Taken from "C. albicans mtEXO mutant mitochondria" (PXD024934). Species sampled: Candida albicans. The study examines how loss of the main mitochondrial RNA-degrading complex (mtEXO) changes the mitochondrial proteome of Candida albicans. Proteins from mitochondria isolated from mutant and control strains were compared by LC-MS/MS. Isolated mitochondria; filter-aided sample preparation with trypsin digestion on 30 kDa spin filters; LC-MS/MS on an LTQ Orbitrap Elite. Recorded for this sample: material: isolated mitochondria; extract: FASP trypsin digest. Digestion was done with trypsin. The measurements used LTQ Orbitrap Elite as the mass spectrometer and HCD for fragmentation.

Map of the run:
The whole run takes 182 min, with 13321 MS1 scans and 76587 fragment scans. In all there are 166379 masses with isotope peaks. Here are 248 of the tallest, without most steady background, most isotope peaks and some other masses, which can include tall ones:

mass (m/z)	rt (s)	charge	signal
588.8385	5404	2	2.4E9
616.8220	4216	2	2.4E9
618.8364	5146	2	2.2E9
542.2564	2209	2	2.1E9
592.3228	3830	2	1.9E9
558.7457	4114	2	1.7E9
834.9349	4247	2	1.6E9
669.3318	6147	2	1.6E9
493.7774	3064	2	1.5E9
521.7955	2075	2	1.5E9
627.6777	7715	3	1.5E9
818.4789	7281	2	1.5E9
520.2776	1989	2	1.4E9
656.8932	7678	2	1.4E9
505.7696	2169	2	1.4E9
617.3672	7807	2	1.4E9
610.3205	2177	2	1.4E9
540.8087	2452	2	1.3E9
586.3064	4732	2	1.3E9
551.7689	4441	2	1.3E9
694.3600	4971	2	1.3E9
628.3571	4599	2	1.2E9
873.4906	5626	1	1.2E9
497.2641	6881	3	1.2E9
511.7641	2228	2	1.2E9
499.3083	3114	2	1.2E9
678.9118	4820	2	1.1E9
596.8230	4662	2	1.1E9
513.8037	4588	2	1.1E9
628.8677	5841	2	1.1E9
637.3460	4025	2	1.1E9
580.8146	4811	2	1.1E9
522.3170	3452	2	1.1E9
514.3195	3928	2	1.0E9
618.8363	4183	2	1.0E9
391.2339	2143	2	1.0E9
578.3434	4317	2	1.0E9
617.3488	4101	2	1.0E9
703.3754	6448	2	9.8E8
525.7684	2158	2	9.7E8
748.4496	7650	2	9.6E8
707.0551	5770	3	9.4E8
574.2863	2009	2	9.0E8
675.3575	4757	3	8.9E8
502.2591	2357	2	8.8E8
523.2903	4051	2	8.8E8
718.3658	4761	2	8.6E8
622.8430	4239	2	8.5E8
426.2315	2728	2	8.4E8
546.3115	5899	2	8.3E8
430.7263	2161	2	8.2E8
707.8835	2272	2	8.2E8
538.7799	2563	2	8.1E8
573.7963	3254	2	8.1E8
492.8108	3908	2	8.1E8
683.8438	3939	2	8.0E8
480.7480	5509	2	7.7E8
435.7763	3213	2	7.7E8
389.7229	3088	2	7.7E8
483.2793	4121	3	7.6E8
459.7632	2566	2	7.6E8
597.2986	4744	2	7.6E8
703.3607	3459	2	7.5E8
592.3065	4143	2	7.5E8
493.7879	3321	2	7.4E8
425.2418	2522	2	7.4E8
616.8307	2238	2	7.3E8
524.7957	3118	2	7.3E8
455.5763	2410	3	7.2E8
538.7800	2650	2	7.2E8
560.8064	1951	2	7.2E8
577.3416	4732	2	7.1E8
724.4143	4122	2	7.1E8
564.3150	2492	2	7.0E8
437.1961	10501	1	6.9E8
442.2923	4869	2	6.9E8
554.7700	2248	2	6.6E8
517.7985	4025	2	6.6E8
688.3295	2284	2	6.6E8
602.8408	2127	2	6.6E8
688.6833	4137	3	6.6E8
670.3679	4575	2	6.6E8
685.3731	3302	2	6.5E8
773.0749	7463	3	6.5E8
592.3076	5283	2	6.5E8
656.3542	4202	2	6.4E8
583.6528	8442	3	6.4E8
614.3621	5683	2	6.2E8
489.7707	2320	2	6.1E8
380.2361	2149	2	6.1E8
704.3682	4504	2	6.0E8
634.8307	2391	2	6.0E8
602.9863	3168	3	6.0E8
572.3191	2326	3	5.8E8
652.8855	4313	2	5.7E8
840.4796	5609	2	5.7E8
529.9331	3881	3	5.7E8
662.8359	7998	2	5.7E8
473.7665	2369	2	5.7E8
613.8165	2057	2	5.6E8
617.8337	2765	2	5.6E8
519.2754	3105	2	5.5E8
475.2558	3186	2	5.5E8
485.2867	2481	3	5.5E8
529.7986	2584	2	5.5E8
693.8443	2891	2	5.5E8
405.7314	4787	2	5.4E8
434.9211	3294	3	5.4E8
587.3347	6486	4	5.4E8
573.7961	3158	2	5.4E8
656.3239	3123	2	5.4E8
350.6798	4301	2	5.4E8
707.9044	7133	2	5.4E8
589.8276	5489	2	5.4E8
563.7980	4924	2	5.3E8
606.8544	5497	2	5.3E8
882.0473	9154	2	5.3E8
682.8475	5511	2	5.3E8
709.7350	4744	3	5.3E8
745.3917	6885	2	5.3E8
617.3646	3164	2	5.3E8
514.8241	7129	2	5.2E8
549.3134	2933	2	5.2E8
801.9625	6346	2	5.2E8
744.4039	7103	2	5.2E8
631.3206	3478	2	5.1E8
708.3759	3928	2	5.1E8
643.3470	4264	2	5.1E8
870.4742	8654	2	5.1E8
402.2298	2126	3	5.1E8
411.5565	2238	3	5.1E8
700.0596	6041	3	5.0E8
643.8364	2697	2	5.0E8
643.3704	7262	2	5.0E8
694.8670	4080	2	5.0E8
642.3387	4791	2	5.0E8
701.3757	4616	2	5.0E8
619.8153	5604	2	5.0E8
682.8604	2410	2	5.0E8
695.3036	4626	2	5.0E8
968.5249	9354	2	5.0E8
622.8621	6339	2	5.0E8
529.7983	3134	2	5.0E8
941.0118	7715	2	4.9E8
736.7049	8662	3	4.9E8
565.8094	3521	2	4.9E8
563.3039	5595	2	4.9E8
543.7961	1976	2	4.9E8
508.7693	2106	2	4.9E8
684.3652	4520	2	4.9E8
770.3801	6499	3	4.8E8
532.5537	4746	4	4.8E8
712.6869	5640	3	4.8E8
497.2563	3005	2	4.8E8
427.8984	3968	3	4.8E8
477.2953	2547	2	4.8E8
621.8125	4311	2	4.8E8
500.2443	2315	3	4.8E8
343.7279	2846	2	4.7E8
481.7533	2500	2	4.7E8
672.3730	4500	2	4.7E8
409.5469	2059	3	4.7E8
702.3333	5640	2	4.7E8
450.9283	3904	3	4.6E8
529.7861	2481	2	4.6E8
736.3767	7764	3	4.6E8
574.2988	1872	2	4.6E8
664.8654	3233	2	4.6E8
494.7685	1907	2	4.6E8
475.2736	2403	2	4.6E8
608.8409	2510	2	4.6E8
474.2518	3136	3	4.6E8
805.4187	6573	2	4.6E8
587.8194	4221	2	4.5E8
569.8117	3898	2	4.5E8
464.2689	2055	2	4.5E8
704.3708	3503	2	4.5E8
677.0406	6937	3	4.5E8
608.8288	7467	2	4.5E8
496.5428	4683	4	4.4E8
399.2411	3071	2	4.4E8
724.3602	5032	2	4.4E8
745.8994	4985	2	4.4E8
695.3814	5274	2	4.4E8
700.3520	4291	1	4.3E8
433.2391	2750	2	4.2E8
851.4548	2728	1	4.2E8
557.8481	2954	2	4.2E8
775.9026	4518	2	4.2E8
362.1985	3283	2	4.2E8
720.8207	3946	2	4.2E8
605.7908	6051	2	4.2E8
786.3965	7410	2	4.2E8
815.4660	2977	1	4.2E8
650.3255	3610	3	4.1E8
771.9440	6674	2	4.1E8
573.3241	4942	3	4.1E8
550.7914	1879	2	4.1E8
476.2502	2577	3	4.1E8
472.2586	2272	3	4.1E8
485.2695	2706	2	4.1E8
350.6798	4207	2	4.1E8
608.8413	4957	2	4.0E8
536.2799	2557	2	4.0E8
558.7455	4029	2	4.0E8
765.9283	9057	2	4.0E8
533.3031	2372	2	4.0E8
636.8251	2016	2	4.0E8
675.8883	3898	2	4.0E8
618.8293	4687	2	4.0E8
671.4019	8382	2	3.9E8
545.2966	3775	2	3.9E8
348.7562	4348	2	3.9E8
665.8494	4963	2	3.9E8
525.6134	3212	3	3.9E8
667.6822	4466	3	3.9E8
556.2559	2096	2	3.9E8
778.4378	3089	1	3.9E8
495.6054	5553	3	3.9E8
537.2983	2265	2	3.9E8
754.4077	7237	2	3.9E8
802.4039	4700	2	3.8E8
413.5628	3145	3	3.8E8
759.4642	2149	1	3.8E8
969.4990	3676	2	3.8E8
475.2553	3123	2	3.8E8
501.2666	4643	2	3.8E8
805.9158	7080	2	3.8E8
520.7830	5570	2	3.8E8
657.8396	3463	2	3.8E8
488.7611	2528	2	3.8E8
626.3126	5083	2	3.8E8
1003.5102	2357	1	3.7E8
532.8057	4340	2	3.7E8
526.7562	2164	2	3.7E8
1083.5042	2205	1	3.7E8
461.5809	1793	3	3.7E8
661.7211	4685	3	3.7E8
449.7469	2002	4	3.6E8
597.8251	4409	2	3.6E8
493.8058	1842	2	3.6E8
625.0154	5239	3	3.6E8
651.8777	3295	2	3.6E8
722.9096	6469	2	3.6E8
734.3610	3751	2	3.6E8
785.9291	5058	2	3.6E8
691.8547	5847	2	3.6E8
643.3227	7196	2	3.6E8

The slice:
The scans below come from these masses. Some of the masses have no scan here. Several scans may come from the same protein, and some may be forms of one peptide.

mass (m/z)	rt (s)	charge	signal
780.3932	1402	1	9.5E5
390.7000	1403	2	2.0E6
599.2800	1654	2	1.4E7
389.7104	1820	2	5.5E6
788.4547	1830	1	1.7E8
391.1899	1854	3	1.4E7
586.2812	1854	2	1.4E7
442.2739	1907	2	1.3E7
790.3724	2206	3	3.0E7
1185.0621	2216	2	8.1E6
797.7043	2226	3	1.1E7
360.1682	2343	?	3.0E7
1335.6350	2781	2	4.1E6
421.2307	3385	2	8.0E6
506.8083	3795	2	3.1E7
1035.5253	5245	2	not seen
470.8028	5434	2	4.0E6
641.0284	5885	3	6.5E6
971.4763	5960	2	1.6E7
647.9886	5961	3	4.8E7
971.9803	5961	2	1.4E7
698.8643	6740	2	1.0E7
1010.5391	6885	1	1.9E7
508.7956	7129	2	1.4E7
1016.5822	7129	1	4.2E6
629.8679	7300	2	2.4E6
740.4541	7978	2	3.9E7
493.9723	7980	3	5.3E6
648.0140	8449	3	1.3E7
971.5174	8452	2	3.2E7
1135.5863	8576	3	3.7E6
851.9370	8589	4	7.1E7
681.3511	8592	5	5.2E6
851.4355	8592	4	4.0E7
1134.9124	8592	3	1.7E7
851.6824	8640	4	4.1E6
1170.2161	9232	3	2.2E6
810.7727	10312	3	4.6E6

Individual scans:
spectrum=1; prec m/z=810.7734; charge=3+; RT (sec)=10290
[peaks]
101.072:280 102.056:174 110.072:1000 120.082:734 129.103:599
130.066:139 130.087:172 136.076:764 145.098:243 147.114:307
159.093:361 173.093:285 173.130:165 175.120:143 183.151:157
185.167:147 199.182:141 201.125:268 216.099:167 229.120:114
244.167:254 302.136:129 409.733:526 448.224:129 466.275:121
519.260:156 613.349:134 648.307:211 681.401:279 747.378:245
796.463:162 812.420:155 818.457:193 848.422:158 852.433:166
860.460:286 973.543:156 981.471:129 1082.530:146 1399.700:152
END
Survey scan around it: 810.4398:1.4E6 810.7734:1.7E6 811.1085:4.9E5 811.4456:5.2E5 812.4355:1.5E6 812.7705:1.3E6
What each peak is:
y1 147.114
y6 852.433
y7 981.471
y8 1082.530
y11 1399.700
b6 681.401
b7 818.457
b7 2+ 409.733
b8 2+ 466.275
y1-H2O 129.103
y1-NH3 130.087
int ID-CO 201.125
int ID 229.120
Q immonium 101.072
E immonium 102.056
H immonium 110.072
F immonium 120.082
Y immonium 136.076
W immonium 159.093
Suggested sequence: KIDNPLHIVGFLTEWQDYLK via the M+1 peak
Confidence: probable, 90%
Close rivals: none
Protein: Succinate dehydrogenase assembly factor 3, mitochondrial (SDH7, Q59L89)

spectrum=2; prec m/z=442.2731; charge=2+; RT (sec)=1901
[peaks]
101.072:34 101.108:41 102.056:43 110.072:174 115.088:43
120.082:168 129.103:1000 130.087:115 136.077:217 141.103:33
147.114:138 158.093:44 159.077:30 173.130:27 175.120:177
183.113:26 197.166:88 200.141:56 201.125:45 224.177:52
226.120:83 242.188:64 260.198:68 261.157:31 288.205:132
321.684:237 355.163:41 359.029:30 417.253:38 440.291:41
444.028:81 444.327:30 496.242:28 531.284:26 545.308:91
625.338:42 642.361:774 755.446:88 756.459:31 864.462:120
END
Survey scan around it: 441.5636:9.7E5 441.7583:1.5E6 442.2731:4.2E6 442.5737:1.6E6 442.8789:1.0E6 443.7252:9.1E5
What each peak is:
y1 175.120
y2 288.205
y4 545.308
y5 642.361
y5 2+ 321.684
y6 755.446
b2 242.188
y1-NH3 158.093
y5-NH3 625.338
b2-H2O 224.177
a1 101.108
int PQE 355.163
Q immonium 101.072
E immonium 102.056
Suggested sequence: KLPQELR
Confidence: secure, 99%
Close rivals: none
Protein: Succinate dehydrogenase assembly factor 3, mitochondrial (SDH7, Q59L89)

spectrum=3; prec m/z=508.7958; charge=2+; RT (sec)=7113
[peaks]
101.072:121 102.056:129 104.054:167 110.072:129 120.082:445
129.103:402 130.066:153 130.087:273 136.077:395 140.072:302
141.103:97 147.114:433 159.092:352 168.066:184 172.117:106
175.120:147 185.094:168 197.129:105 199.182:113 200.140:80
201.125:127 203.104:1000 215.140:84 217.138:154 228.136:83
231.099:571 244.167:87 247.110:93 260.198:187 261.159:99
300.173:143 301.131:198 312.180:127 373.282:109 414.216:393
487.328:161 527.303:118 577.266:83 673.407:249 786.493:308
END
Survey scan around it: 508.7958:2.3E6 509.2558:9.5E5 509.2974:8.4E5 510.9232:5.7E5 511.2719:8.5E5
What each peak is:
y1 147.114
y2 260.198
y3 373.282
y4 487.328
y4 2+ 244.167
y5 673.407
y6 786.493
b2 231.099
y1-H2O 129.103
y1-NH3 130.087
a2 203.104
int NL-CO 200.140
int NL 228.136
int LW 300.173
int WN 301.131
int LWN 414.216
int LWNL 527.303
E immonium 102.056
W immonium 159.092
Suggested sequence: TELWNLLK
Confidence: secure, 99%
Close rivals: none
Protein: Peroxin-3 (PEX3, A0A1D8PE25)

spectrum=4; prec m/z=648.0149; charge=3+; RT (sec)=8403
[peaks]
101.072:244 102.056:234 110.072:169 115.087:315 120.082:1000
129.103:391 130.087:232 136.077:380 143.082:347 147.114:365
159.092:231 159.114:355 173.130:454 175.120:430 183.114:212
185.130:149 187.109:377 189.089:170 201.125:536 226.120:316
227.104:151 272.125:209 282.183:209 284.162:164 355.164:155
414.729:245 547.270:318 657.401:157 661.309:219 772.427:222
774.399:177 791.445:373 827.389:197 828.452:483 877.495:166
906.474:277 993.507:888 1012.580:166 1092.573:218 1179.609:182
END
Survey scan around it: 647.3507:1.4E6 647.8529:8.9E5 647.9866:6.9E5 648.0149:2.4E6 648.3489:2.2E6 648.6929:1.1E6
What each peak is:
y1 147.114
y7 828.452
y7 2+ 414.729
y1-H2O 129.103
y1-NH3 130.087
Q immonium 101.072
E immonium 102.056
F immonium 120.082
Suggested sequence: ADIFQVPETLPQEVLDK
Confidence: uncertain, 60%
Close rivals: none
Protein: NAD(P)H quinone oxidoreductase YCP4 (YCP4, A0A1D8PT03), if the peptide is right

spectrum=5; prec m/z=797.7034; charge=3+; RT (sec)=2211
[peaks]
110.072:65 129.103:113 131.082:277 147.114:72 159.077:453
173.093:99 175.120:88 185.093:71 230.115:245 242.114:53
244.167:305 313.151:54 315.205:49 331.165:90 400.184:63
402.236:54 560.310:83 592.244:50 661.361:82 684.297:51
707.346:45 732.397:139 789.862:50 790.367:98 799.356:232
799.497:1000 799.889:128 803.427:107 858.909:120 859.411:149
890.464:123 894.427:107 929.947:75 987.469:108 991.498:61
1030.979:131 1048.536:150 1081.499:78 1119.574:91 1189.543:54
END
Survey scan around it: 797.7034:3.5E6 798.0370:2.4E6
What each peak is: no ion series assigned
Suggested sequence: no confident match

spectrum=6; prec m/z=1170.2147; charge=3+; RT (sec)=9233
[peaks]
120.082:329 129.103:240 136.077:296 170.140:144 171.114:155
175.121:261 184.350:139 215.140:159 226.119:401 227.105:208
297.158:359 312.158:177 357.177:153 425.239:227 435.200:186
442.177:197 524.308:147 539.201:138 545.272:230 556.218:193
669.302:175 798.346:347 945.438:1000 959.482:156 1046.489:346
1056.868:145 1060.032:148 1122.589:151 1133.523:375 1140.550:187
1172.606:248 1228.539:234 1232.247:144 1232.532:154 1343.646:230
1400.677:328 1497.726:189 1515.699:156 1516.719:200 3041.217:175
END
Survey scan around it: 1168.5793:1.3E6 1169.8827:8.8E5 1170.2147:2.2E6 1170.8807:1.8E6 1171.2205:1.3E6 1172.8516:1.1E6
What each peak is: no ion series assigned
Suggested sequence: no confident match

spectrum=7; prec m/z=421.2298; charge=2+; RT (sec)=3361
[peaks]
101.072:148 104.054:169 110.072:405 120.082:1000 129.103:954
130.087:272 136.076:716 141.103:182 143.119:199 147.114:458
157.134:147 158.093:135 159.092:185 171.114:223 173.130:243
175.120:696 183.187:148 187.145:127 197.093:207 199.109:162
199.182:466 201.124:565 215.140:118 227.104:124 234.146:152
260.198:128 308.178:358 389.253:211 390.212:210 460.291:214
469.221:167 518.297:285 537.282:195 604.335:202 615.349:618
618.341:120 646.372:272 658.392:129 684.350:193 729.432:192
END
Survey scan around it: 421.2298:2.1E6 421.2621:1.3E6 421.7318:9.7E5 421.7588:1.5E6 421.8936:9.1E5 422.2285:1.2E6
What each peak is:
y1 147.114
y2 234.146
b2 201.124
y1-H2O 129.103
y1-NH3 130.087
a2 173.130
M immonium 104.054
Y immonium 136.076
Suggested sequence: LSIYMSK
Confidence: probable, 85%
Close rivals: none
Protein: Peroxin-3 (PEX3, A0A1D8PE25)

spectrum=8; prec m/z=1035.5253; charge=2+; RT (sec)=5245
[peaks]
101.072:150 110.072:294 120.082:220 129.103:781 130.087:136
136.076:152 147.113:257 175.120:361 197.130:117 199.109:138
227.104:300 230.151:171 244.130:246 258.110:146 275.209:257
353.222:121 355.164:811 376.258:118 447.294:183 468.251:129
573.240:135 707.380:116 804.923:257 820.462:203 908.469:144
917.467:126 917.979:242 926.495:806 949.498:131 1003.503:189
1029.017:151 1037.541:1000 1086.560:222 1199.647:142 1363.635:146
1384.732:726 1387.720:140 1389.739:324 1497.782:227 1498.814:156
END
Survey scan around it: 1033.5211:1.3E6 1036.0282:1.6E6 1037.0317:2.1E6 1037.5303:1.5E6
What each peak is:
y1 147.113
y2 275.209
y3 376.258
y4 447.294
y6 707.380
y7 820.462
y8 949.498
y9 1086.560
y10 1199.647
y12 1384.732
y16 2+ 926.495
b5 573.240
y1-H2O 129.103
y1-NH3 130.087
y14-NH3 2+ 804.923
y16-NH3 2+ 917.979
int PE-CO 199.109
int PE 227.104
int TK 230.151
int EQ 258.110
int PEQ 355.164
int PEQI 468.251
Q immonium 101.072
H immonium 110.072
Suggested sequence: MSPEQIGQLHELMEATKK
Confidence: secure, 99%
Close rivals: none
Protein: Succinate dehydrogenase assembly factor 3, mitochondrial (SDH7, Q59L89)

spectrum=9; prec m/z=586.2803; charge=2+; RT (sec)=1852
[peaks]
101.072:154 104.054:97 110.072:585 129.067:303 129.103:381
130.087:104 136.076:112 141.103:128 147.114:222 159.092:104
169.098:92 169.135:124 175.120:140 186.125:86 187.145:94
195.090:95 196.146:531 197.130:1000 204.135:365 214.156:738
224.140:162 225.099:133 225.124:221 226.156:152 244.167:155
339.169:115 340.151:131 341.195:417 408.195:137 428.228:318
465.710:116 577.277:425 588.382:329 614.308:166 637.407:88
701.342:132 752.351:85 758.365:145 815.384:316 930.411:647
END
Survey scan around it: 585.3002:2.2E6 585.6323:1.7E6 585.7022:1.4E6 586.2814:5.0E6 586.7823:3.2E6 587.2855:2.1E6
What each peak is:
y1 147.114
y2 204.135
y3 341.195
y4 428.228
y5 614.308
y6 701.342
y7 758.365
y8 815.384
y8 2+ 408.195
y9 930.411
y9 2+ 465.710
y1-H2O 129.103
y1-NH3 130.087
y2-H2O 186.125
b2-H2O 224.140
b2-NH3 225.124
b3-H2O 339.169
b3-NH3 340.151
a1 101.072
a2 214.156
precursor-H2O 2+ 577.277
int HG 195.090
int SH 225.099
H immonium 110.072
W immonium 159.092
Suggested sequence: QIDGGSWSHGK
Confidence: secure, 99%
Close rivals: none
Protein: Succinate dehydrogenase assembly factor 3, mitochondrial (SDH7, Q59L89)

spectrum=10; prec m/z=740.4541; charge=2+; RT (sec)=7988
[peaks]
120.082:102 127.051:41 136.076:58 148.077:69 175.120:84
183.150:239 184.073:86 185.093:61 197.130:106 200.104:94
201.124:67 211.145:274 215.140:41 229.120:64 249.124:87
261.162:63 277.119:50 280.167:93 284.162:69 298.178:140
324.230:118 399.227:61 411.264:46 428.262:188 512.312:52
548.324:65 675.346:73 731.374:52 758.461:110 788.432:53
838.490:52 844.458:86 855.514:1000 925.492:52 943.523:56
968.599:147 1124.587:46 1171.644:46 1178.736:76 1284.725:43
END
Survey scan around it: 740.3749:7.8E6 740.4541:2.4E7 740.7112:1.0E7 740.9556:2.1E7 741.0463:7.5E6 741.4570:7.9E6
What each peak is:
y1 175.120
y4 548.324
y6 758.461
y7 855.514
y7 2+ 428.262
y8 968.599
y10 1178.736
b2 215.140
b4 399.227
b5 512.312
y7-NH3 838.490
b2-H2O 197.130
b3-H2O 284.162
int PI-CO 183.150
int SP 185.093
int PI 211.145
int SPI-H2O 280.167
int SPI 298.178
int PIL 324.230
int SPIL 411.264
Y immonium 136.076
Suggested sequence: ITSPILPPLPLYR
Confidence: secure, 99%
Close rivals: none
Protein: Succinate dehydrogenase assembly factor 3, mitochondrial (SDH7, Q59L89)

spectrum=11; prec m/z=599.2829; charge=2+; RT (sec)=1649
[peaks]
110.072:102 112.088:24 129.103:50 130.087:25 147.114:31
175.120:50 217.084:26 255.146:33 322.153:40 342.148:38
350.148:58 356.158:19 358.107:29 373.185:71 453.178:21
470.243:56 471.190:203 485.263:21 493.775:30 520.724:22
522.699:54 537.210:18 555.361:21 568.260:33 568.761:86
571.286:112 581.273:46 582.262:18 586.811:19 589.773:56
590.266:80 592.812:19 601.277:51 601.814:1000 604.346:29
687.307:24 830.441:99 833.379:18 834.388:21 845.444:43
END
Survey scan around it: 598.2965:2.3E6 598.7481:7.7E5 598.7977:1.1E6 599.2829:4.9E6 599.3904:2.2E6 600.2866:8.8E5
What each peak is: no ion series assigned
Suggested sequence: unidentified

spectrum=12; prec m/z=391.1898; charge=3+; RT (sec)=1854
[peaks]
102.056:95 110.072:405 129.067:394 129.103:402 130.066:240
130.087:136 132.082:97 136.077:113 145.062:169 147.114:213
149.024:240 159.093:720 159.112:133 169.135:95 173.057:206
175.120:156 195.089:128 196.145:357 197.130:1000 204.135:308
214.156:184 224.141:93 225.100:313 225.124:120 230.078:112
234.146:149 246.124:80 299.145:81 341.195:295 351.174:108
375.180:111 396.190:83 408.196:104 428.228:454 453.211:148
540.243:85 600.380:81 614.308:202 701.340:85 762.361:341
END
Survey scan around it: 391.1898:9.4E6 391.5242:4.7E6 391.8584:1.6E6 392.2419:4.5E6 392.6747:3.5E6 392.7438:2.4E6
The same neutral mass as scan 9, in a different charge state and at about the same time. Recurring here: scan 9's y1, y2, y3, y4, y5, y6 and y8 2+.
What each peak is:
y1 147.114
y2 204.135
y3 341.195
y4 428.228
y5 614.308
y6 701.340
y6 2+ 351.174
y8 2+ 408.196
y1-H2O 129.103
y1-NH3 130.087
y5-NH3 2+ 299.145
b2-H2O 224.141
b2-NH3 225.124
b4-H2O 396.190
b5-H2O 453.211
b6-H2O 540.243
a2 214.156
int GS 145.062
int DG 173.057
int HG 195.089
int SH 225.100
int DGG 230.078
H immonium 110.072
W immonium 159.093
Suggested sequence: QIDGGSWSHGK
Confidence: secure, 99%
Close rivals: none
Protein: Succinate dehydrogenase assembly factor 3, mitochondrial (SDH7, Q59L89)

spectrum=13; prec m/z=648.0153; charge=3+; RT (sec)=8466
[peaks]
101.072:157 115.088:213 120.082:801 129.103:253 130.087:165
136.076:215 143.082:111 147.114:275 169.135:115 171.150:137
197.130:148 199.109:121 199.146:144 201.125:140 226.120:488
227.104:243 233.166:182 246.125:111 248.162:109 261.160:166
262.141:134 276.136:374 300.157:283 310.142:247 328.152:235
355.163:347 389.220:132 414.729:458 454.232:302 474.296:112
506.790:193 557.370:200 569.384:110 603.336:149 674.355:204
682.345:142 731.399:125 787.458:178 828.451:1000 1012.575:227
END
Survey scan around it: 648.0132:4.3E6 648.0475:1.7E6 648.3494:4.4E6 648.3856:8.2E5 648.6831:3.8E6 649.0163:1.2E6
What each peak is:
y1 147.114
y2 262.141
y4 474.296
y5 603.336
y6 731.399
y7 828.451
y7 2+ 414.729
b3 300.157
b6 674.355
y1-H2O 129.103
y1-NH3 130.087
int PET-H2O 310.142
int PET 328.152
int PQE 355.163
int IFQ 389.220
int QVPE 454.232
int PQEVLD 682.345
Q immonium 101.072
F immonium 120.082
Suggested sequence: ADIFQVPETLPQEVLDK
Confidence: secure, 99%
Close rivals: none
Protein: NAD(P)H quinone oxidoreductase YCP4 (YCP4, A0A1D8PT03)

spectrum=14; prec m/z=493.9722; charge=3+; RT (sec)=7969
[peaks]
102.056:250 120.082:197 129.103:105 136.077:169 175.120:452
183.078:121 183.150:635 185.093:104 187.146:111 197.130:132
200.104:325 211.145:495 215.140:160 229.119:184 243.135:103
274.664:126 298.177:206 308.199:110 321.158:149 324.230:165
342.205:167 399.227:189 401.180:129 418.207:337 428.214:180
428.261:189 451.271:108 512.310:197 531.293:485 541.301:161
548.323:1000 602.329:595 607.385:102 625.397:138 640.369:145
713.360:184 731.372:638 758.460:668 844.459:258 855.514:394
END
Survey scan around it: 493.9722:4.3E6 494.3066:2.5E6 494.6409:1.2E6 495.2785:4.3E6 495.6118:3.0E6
Same neutral mass as scan 10, in a different charge state and at about the same time. Recurring here: scan 10's b2, b4, b5, y1, y4, y6, y7 and y7 2+.
What each peak is:
y1 175.120
y3 451.271
y4 548.323
y4 2+ 274.664
y6 758.460
y7 855.514
y7 2+ 428.261
b2 215.140
b4 399.227
b5 512.310
b6 625.397
y2-NH3 321.158
y4-NH3 531.293
b2-H2O 197.130
b6-H2O 607.385
a2 187.146
int PI-CO 183.150
int SP 185.093
int PI 211.145
int SPI 298.177
int LPP 308.199
int PIL 324.230
Y immonium 136.077
Suggested sequence: ITSPILPPLPLYR
Confidence: secure, 99%
Close rivals: none
Protein: Succinate dehydrogenase assembly factor 3, mitochondrial (SDH7, Q59L89)

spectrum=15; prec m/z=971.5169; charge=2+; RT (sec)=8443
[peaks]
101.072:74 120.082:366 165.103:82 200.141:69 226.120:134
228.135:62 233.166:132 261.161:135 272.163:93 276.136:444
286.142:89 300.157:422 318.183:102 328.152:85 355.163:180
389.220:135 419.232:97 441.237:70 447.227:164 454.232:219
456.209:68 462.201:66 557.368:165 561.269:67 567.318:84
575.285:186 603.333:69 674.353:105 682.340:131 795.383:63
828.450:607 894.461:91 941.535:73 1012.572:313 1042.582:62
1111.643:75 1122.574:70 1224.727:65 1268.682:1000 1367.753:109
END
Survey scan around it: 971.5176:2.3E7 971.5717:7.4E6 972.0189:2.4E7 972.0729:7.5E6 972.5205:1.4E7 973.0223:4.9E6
Same neutral mass as scan 13, in a different charge state and at about the same time. The peaks in common include that scan's b3, b6, y5 and y7.
What each peak is:
y5 603.333
y7 828.450
y8 941.535
y9 1042.582
y11 1268.682
y12 1367.753
b3 300.157
b4 447.227
b5 575.285
b6 674.353
a3 272.163
a4 419.232
int QV-CO 200.141
int PQ 226.120
int QV 228.135
int IF-CO 233.166
int IF 261.161
int FQ 276.136
int PET 328.152
int PQE 355.163
int IFQ 389.220
int PETL 441.237
int QVPE 454.232
int PQEVL 567.318
int PQEVLD 682.340
Q immonium 101.072
F immonium 120.082
Suggested sequence: ADIFQVPETLPQEVLDK
Confidence: secure, 99%
Close rivals: none
Protein: NAD(P)H quinone oxidoreductase YCP4 (YCP4, A0A1D8PT03)

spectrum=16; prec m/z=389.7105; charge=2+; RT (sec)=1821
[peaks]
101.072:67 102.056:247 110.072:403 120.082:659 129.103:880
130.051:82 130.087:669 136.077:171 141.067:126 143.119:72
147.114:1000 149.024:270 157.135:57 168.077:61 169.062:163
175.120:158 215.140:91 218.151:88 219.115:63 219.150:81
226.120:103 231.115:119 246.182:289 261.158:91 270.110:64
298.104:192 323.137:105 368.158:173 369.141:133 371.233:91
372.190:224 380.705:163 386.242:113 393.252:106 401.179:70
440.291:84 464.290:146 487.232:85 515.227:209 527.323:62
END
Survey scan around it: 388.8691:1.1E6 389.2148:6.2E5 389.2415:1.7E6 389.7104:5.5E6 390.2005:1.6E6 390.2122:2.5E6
What each peak is:
y1 147.114
y2 246.182
y3 393.252
y4 464.290
y1-H2O 129.103
y1-NH3 130.087
b2-H2O 168.077
b2-NH3 169.062
b3-NH3 298.104
b4-H2O 368.158
b4-NH3 369.141
b5-H2O 515.227
a1 101.072
precursor-H2O 2+ 380.705
int AF 219.115
E immonium 102.056
F immonium 120.082
Suggested sequence: QGEAFVK
Confidence: secure, 98%
Close rivals: none
Protein: NAD(P)H quinone oxidoreductase YCP4 (YCP4, A0A1D8PT03)

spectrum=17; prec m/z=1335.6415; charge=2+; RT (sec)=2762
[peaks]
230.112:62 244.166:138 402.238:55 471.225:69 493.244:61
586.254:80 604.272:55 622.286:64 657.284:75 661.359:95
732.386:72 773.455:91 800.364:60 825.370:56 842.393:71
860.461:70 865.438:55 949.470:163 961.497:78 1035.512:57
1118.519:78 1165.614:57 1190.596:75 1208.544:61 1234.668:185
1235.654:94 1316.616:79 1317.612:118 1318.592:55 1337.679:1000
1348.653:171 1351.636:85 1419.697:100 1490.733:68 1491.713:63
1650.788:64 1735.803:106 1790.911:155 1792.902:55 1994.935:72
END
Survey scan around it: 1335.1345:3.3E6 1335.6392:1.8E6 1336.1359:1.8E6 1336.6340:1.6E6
What each peak is:
y2 244.166
y4 402.238
y7 661.359
y8 732.386
y10 860.461
y11 961.497
y14 1190.596
y16 1348.653
y17 1419.697
y18 1490.733
y24 1994.935
b3 230.112
b7-H2O 586.254
b8-H2O 657.284
Suggested sequence: SAATSDAAGTTSGTAAGTSAATGAATGTSAPK via the M+1 peak
Confidence: probable, 90%
Close rivals: none
Protein: NAD(P)H quinone oxidoreductase YCP4 (YCP4, A0A1D8PT03)

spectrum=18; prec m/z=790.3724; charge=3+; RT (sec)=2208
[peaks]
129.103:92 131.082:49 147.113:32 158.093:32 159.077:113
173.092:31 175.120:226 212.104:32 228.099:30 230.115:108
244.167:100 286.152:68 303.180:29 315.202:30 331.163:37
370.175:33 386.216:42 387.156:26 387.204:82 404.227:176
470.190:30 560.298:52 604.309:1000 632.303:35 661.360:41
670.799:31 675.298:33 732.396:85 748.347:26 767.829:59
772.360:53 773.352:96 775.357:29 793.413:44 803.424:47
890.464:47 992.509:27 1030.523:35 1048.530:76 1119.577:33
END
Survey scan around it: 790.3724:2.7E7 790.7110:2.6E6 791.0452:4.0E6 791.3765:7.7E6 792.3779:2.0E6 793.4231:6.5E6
What each peak is:
y1 147.113
y2 244.167
y3 315.202
y6 560.298
y7 661.360
y8 732.396
y9 803.424
y10 890.464
y12 1048.530
y13 1119.577
b2 159.077
b3 230.115
b4 331.163
b8 675.298
y1-H2O 129.103
y12-H2O 1030.523
b3-H2O 212.104
a2 131.082
Suggested sequence: SAATSDAAGTTSGTAAGTSAATGTSAPK
Confidence: probable, 90%
Close rivals: none
Protein: a variant or close relative of NAD(P)H quinone oxidoreductase YCP4 (YCP4, A0A1D8PT03)

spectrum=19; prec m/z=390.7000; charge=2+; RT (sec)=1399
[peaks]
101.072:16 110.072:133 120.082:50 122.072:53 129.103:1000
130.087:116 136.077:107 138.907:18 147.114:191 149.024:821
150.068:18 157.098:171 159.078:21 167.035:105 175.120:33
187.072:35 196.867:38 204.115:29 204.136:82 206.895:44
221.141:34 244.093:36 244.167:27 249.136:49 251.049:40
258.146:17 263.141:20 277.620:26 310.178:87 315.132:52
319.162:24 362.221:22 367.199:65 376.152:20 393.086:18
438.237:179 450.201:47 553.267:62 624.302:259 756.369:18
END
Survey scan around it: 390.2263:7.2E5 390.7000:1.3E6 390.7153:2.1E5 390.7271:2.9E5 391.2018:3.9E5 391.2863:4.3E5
What each peak is:
y1 147.114
y2 310.178
y3 367.199
y4 438.237
y5 553.267
y6 624.302
b2 157.098
y1-NH3 130.087
a2 129.103
int AD-CO 159.078
int AD 187.072
int DAG 244.093
int ADAG 315.132
Y immonium 136.077
Suggested sequence: GVADAGYK
Confidence: secure, 99%
Close rivals: none
Protein: NAD(P)H quinone oxidoreductase YCP4 (YCP4, A0A1D8PT03)

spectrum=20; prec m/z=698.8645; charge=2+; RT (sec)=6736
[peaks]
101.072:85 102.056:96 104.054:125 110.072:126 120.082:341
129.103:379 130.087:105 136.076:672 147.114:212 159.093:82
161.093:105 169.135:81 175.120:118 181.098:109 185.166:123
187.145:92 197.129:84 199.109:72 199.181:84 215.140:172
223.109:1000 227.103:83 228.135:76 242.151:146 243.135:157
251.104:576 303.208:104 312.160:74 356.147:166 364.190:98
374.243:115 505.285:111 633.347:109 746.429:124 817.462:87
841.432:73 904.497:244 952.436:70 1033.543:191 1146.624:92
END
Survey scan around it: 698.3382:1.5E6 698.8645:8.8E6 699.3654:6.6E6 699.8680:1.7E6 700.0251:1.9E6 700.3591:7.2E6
What each peak is:
y1 147.114
y3 303.208
y4 374.243
y5 505.285
y6 633.347
y7 746.429
y8 817.462
y9 904.497
y10 1033.543
y11 1146.624
b2 251.104
b3 364.190
y1-H2O 129.103
y1-NH3 130.087
a2 223.109
int LE-CO 215.140
int AGV 228.135
int IQ 242.151
int LE 243.135
Q immonium 101.072
E immonium 102.056
M immonium 104.054
Y immonium 136.076
Suggested sequence: SYLESAIQMAGVK
Confidence: secure, 99%
Close rivals: none
Protein: Peroxin-3 (PEX3, A0A1D8PE25)

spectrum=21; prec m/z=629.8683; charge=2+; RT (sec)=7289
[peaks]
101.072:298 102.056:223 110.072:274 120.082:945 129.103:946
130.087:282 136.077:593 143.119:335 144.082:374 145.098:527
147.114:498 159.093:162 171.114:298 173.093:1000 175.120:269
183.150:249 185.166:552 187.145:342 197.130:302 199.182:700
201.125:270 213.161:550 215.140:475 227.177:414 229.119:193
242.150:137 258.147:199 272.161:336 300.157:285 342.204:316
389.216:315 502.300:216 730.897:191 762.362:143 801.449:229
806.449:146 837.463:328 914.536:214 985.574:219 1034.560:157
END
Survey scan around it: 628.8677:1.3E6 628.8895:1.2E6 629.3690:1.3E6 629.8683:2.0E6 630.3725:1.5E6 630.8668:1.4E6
What each peak is:
y1 147.114
b2 215.140
y1-H2O 129.103
y1-NH3 130.087
b2-H2O 197.130
a2 187.145
Suggested sequence: ITLDDIILNTK
Confidence: uncertain, 40%
Close rivals: none
Protein: Uncharacterized protein (MNE1, A0A1D8PJ62), if the peptide is right
Probably mixed in: TAVALDAILNQK, charge 2, m/z 628.87; its peaks: b2 173.093, b3 272.161, y3 389.216, y4 502.300, y7 801.449, y8 914.536, y9 985.574

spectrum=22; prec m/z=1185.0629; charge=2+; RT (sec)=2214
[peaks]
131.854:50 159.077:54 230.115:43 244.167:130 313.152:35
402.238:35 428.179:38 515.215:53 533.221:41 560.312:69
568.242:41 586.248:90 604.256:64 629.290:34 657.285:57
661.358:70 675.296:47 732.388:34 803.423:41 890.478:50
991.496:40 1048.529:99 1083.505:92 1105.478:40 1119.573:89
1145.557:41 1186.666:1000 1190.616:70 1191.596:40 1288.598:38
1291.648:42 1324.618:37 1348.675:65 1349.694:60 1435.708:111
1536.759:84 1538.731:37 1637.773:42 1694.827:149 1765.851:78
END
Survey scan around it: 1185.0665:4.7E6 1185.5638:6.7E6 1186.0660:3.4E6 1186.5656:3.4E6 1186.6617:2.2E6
Same neutral mass as scan 18, in a different charge state and at about the same time. The peaks in common include scan 18's b8, y2, y6, y7, y8, y9, y12 and y13.
What each peak is:
y2 244.167
y4 402.238
y6 560.312
y7 661.358
y8 732.388
y9 803.423
y11 991.496
y12 1048.529
y13 1119.573
y14 1190.616
y15 1291.648
y16 1348.675
y17 1435.708
y18 1536.759
y19 1637.773
y20 1694.827
y21 1765.851
b2 159.077
b3 230.115
b6 533.221
b7 604.256
b8 675.296
b4-H2O 313.152
b6-H2O 515.215
b7-H2O 586.248
b8-H2O 657.285
Suggested sequence: SAATSDAAGTTSGTAAGTSAATGTSAPK
Confidence: secure, 99%
Close rivals: none
Protein: a variant or close relative of NAD(P)H quinone oxidoreductase YCP4 (YCP4, A0A1D8PT03)

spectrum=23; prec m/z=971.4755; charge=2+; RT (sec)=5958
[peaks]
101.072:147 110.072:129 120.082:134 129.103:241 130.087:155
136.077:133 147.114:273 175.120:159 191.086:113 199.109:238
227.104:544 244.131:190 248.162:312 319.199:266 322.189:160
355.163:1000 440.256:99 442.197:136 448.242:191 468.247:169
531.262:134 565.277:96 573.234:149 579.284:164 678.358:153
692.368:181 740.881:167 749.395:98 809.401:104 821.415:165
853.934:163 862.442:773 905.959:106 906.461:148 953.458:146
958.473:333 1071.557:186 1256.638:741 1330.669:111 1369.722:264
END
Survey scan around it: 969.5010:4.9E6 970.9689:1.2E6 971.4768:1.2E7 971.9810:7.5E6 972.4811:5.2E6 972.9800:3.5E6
Compared with scan 8, this peptide measures about 128.10 Da lighter. The peaks in common include scan 8's b5 and y1. Shifted by that mass: scan 8's y3 to 248.162 (y2 here), y4 to 319.199 (y3 here), y6 to 579.284 (y5 here), y7 to 692.368 (y6 here), y8 to 821.415 (y7 here).
What each peak is:
y1 147.114
y2 248.162
y3 319.199
y4 448.242
y5 579.284
y6 692.368
y7 821.415
y8 958.473
y9 1071.557
y11 1256.638
y12 1369.722
y13 2+ 749.395
y15 2+ 862.442
y16 2+ 905.959
b5 573.234
y1-H2O 129.103
y1-NH3 130.087
y13-NH3 2+ 740.881
y15-NH3 2+ 853.934
a2 191.086
int PE-CO 199.109
int PE 227.104
int PEQ 355.163
int SPEQ 442.197
int PEQI 468.247
Q immonium 101.072
H immonium 110.072
y16 2+ isotope 906.461
Suggested sequence: MSPEQIGQLHELMEATK
Confidence: secure, 99%
Close rivals: none
Protein: Succinate dehydrogenase assembly factor 3, mitochondrial (SDH7, Q59L89)

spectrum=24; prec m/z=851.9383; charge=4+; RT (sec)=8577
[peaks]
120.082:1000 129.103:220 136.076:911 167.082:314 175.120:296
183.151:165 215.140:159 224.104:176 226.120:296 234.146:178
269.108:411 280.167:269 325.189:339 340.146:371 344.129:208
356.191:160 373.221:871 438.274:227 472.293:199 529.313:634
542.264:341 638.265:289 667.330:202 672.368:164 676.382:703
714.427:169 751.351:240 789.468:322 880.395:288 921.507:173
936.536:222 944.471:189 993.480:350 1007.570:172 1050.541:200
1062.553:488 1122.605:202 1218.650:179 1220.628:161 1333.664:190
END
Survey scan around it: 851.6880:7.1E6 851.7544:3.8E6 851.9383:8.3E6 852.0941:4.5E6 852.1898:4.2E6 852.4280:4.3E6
What each peak is:
y1 175.120
y3 373.221
y4 472.293
y5 529.313
y6 676.382
y7 789.468
y8 936.536
y9 1007.570
y10 1122.605
b2 269.108
b3 340.146
b10 1062.553
b13 2+ 672.368
y3-NH3 356.191
y22-H2O 2+ 1218.650
b20-H2O 2+ 1050.541
int TL 215.140
F immonium 120.082
Y immonium 136.076
Suggested sequence: MHAPAKPTDIPIATNDTLTEYDAFLFGVPTR via the M+2 peak
Confidence: probable, 85%
Close rivals: none
Protein: NAD(P)H quinone oxidoreductase YCP4 (YCP4, A0A1D8PT03)

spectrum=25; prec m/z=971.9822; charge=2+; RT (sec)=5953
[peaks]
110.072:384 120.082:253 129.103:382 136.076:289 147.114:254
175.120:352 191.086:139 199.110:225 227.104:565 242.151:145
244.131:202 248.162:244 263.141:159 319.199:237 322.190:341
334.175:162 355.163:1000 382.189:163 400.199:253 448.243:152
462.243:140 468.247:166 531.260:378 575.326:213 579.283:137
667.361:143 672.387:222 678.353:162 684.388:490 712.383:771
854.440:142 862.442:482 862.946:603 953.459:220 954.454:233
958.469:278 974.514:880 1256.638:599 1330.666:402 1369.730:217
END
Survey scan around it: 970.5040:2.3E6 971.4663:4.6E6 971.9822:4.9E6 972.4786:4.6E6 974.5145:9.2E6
What each peak is:
y1 147.114
y2 248.162
y3 319.199
y4 448.243
y5 579.283
y8 958.469
y11 1256.638
y12 1369.730
y15 2+ 862.442
y1-H2O 129.103
a2 191.086
int PEQ 355.163
int PEQI 468.247
H immonium 110.072
y15 2+ isotope 862.946
Suggested sequence: MSPEQIGQLHELMEATK via the M+1 peak
Confidence: secure, 99%
Close rivals: none
Protein: Succinate dehydrogenase assembly factor 3, mitochondrial (SDH7, Q59L89)

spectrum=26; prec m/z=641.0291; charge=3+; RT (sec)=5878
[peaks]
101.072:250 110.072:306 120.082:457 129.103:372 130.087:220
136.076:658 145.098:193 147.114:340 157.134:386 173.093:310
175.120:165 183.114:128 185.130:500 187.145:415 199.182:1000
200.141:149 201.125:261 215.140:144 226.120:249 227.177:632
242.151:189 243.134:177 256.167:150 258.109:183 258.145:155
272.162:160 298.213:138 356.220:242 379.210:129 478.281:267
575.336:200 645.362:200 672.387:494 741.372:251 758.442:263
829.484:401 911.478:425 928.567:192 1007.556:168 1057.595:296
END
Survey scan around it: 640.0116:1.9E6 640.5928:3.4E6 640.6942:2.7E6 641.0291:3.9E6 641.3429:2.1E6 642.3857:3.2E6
What each peak is:
y1 147.114
b2 185.130
b3 298.213
y1-H2O 129.103
y1-NH3 130.087
y2-H2O 200.141
y2-NH3 201.125
y5-NH3 2+ 272.162
a2 157.134
Q immonium 101.072
H immonium 110.072
Y immonium 136.076
Suggested sequence: IAIIQYSTYGHITQLAK via the M+1 peak
Confidence: uncertain, 45%
Close rivals: none
Protein: NAD(P)H quinone oxidoreductase YCP4 (YCP4, A0A1D8PT03), if the peptide is right

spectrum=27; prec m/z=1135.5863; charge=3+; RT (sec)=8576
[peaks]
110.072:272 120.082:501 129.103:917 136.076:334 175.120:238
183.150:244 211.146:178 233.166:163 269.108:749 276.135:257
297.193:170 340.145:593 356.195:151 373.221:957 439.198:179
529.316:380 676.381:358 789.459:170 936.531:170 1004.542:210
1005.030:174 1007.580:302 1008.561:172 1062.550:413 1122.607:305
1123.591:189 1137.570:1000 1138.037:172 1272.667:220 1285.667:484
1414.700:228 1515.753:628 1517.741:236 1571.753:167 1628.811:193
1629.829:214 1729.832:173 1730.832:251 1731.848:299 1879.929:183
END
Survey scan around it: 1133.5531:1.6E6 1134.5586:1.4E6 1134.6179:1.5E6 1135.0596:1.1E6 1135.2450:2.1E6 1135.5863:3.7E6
What each peak is:
y1 175.120
y3 373.221
y5 529.316
y6 676.381
y7 789.459
y8 936.531
y9 1007.580
y10 1122.607
y11 1285.667
y12 1414.700
y13 1515.753
y14 1628.811
b2 269.108
b3 340.145
b10 1062.550
b12 1272.667
y3-NH3 356.195
int IP-CO 183.150
int IP 211.146
int PAK 297.193
H immonium 110.072
F immonium 120.082
Y immonium 136.076
Suggested sequence: MHAPAKPTDIPIATNDTLTEYDAFLFGVPTR via the M+2 peak
Confidence: probable, 95%
Close rivals: none
Protein: NAD(P)H quinone oxidoreductase YCP4 (YCP4, A0A1D8PT03)

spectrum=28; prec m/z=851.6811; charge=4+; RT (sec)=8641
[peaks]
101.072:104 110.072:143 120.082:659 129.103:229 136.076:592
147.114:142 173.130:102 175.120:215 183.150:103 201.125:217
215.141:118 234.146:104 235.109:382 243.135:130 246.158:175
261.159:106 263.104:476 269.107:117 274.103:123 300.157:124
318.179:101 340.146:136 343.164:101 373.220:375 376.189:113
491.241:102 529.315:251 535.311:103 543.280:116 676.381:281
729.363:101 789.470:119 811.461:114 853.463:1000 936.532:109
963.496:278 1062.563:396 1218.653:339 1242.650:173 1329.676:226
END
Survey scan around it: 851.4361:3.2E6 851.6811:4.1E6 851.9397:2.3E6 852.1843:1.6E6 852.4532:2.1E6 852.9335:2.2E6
What each peak is:
y1 175.120
y3 373.220
y5 529.315
y6 676.381
y7 789.470
y8 936.532
b2 269.107
b3 340.146
b10 1062.563
H immonium 110.072
F immonium 120.082
Y immonium 136.076
Suggested sequence: MHAPAKPTDIPIATN[Deamidated]DTLTEYDAFLFGVPTR
Confidence: favoured, 80%
Close rivals: MHAPAKPTDIPIATNDTLTEYDAFLFGVPTR via the M+1 peak [outside chance, 10%]
The 1 Da shift has two readings: isotope or deamidation.
Protein: NAD(P)H quinone oxidoreductase YCP4 (YCP4, A0A1D8PT03)

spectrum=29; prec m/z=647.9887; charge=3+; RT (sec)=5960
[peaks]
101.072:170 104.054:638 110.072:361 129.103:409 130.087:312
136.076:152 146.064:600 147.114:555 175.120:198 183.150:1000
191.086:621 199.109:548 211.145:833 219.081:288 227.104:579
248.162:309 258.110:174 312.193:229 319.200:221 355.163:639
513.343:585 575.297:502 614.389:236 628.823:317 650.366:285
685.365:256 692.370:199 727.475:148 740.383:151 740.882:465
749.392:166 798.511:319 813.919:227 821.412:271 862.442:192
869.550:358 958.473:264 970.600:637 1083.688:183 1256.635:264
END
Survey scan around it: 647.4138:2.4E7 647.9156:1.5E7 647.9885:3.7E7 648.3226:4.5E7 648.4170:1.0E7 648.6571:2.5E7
The same neutral mass as scan 23, at another charge and at about the same time. Shared peaks include that scan's y2, y3, y6, y7, y8, y11, y13 2+ and y15 2+.
What each peak is:
y1 147.114
y2 248.162
y3 319.200
y6 692.370
y7 821.412
y8 958.473
y11 1256.635
y11 2+ 628.823
y12 2+ 685.365
y13 2+ 749.392
y14 2+ 813.919
y15 2+ 862.442
y15 3+ 575.297
b2 219.081
y1-H2O 129.103
y1-NH3 130.087
y13-H2O 2+ 740.383
y13-NH3 2+ 740.882
a2 191.086
int PE-CO 199.109
int PE 227.104
int EQ 258.110
int PEQ 355.163
Q immonium 101.072
M immonium 104.054
H immonium 110.072
Suggested sequence: MSPEQIGQLHELMEATK
Confidence: secure, 99%
Close rivals: none
Protein: Succinate dehydrogenase assembly factor 3, mitochondrial (SDH7, Q59L89)
Probably mixed in: LPITAAITPGIVK, charge 2, m/z 647.41; its peaks: b2 211.145, y5 513.343, y6 614.389, y7 727.475, y8 798.511, y9 869.550, y10 970.600, y11 1083.688

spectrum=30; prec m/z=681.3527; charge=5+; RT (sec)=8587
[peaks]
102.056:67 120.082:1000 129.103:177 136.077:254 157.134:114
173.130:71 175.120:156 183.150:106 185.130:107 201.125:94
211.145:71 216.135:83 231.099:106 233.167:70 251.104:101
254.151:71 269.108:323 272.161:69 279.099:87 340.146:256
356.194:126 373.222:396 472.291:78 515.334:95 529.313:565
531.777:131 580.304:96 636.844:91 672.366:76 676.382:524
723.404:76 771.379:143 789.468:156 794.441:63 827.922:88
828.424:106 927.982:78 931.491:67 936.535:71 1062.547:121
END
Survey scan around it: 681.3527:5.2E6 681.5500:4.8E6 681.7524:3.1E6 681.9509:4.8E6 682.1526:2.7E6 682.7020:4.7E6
What each peak is:
y1 175.120
y3 373.222
y4 472.291
y5 529.313
y6 676.382
y7 789.468
y8 936.535
b2 269.108
b3 340.146
b10 1062.547
b10 2+ 531.777
b11 2+ 580.304
b12 2+ 636.844
b13 2+ 672.366
y3-NH3 356.194
b16-H2O 2+ 828.424
int IA-CO 157.134
int IP-CO 183.150
int IA 185.130
int IP 211.145
int TE 231.099
int YD-CO 251.104
int GVP 254.151
int YD 279.099
E immonium 102.056
F immonium 120.082
Y immonium 136.077
Suggested sequence: MHAPAKPTDIPIATNDTLTEYDAFLFGVPTR
Confidence: probable, 90%
Close rivals: none
Protein: NAD(P)H quinone oxidoreductase YCP4 (YCP4, A0A1D8PT03)

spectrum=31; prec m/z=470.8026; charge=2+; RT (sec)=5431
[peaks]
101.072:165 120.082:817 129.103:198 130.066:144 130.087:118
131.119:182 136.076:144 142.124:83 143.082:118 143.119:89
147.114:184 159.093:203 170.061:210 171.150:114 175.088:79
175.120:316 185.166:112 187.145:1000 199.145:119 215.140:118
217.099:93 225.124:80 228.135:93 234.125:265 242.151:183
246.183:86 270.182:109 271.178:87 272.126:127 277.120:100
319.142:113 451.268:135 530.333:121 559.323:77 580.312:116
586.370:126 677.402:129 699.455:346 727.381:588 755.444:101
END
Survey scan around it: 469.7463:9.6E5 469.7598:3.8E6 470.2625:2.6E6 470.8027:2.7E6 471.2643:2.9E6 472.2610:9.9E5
What each peak is:
y1 175.120
y5 586.370
y6 699.455
b2 242.151
b2-NH3 225.124
b4-H2O 451.268
Q immonium 101.072
Suggested sequence: LQLNILAR
Confidence: probable, 90%
Close rivals: none
Protein: Peroxin-3 (PEX3, A0A1D8PE25)

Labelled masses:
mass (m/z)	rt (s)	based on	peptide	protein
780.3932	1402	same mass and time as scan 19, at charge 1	GVADAGYK	YCP4
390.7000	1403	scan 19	GVADAGYK	YCP4
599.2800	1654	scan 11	unassigned	-
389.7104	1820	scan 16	QGEAFVK	YCP4
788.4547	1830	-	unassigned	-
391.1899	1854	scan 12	QIDGGSWSHGK	SDH7
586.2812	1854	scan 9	QIDGGSWSHGK	SDH7
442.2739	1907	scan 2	KLPQELR	SDH7
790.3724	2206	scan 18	SAATSDAAGTTSGTAAGTSAATGTSAPK	a variant or close relative of YCP4
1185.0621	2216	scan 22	SAATSDAAGTTSGTAAGTSAATGTSAPK	a variant or close relative of YCP4
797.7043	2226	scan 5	unassigned	-
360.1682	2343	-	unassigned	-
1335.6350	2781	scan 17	SAATSDAAGTTSGTAAGTSAATGAATGTSAPK via the M+1 peak	YCP4
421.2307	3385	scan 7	LSIYMSK	PEX3
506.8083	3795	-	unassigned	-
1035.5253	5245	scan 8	MSPEQIGQLHELMEATKK	SDH7
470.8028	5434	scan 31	LQLNILAR	PEX3
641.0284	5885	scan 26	IAIIQYSTYGHITQLAK via the M+1 peak (only a guess)	YCP4, if the peptide is right
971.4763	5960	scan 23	MSPEQIGQLHELMEATK	SDH7
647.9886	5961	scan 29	MSPEQIGQLHELMEATK	SDH7
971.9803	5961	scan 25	MSPEQIGQLHELMEATK via the M+1 peak	SDH7
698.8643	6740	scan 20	SYLESAIQMAGVK	PEX3
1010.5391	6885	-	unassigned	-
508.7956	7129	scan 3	TELWNLLK	PEX3
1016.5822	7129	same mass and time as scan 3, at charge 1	TELWNLLK	PEX3
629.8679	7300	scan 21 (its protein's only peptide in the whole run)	ITLDDIILNTK (only a guess)	MNE1, if the peptide is right (rests on one peptide)
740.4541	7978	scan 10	ITSPILPPLPLYR	SDH7
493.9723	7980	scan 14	ITSPILPPLPLYR	SDH7
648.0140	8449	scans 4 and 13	ADIFQVPETLPQEVLDK	YCP4
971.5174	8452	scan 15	ADIFQVPETLPQEVLDK	YCP4
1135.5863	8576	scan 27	MHAPAKPTDIPIATNDTLTEYDAFLFGVPTR via the M+2 peak	YCP4
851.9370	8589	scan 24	MHAPAKPTDIPIATNDTLTEYDAFLFGVPTR via the M+2 peak	YCP4
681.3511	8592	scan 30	MHAPAKPTDIPIATNDTLTEYDAFLFGVPTR	YCP4
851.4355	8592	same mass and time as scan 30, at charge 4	MHAPAKPTDIPIATNDTLTEYDAFLFGVPTR	YCP4
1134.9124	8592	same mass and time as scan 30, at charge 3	MHAPAKPTDIPIATNDTLTEYDAFLFGVPTR	YCP4
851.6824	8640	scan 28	MHAPAKPTDIPIATN[Deamidated]DTLTEYDAFLFGVPTR (uncertain)	YCP4
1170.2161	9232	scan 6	unassigned	-
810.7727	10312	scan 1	KIDNPLHIVGFLTEWQDYLK via the M+1 peak	SDH7

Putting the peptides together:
- Scans 1, 2, 8, 9, 10, 12, 14, 23, 25 and 29: 6 peptides of Succinate dehydrogenase assembly factor 3, mitochondrial (SDH7, Q59L89). These scans cover residues 17-29, 38-44, 60-90 and 99-116 of its 122 residues.
- Scans 3, 7, 20 and 31: 4 peptides of Peroxin-3 (PEX3, A0A1D8PE25). These scans cover residues 133-139, 142-149, 172-179 and 181-193 of its 463 residues.
- Scans 13, 15, 16, 17, 18, 19, 22, 24, 27, 28 and 30: 6 peptides of NAD(P)H quinone oxidoreductase YCP4 (YCP4, A0A1D8PT03) or of its close relatives. Scans 4 and 26 may belong here too.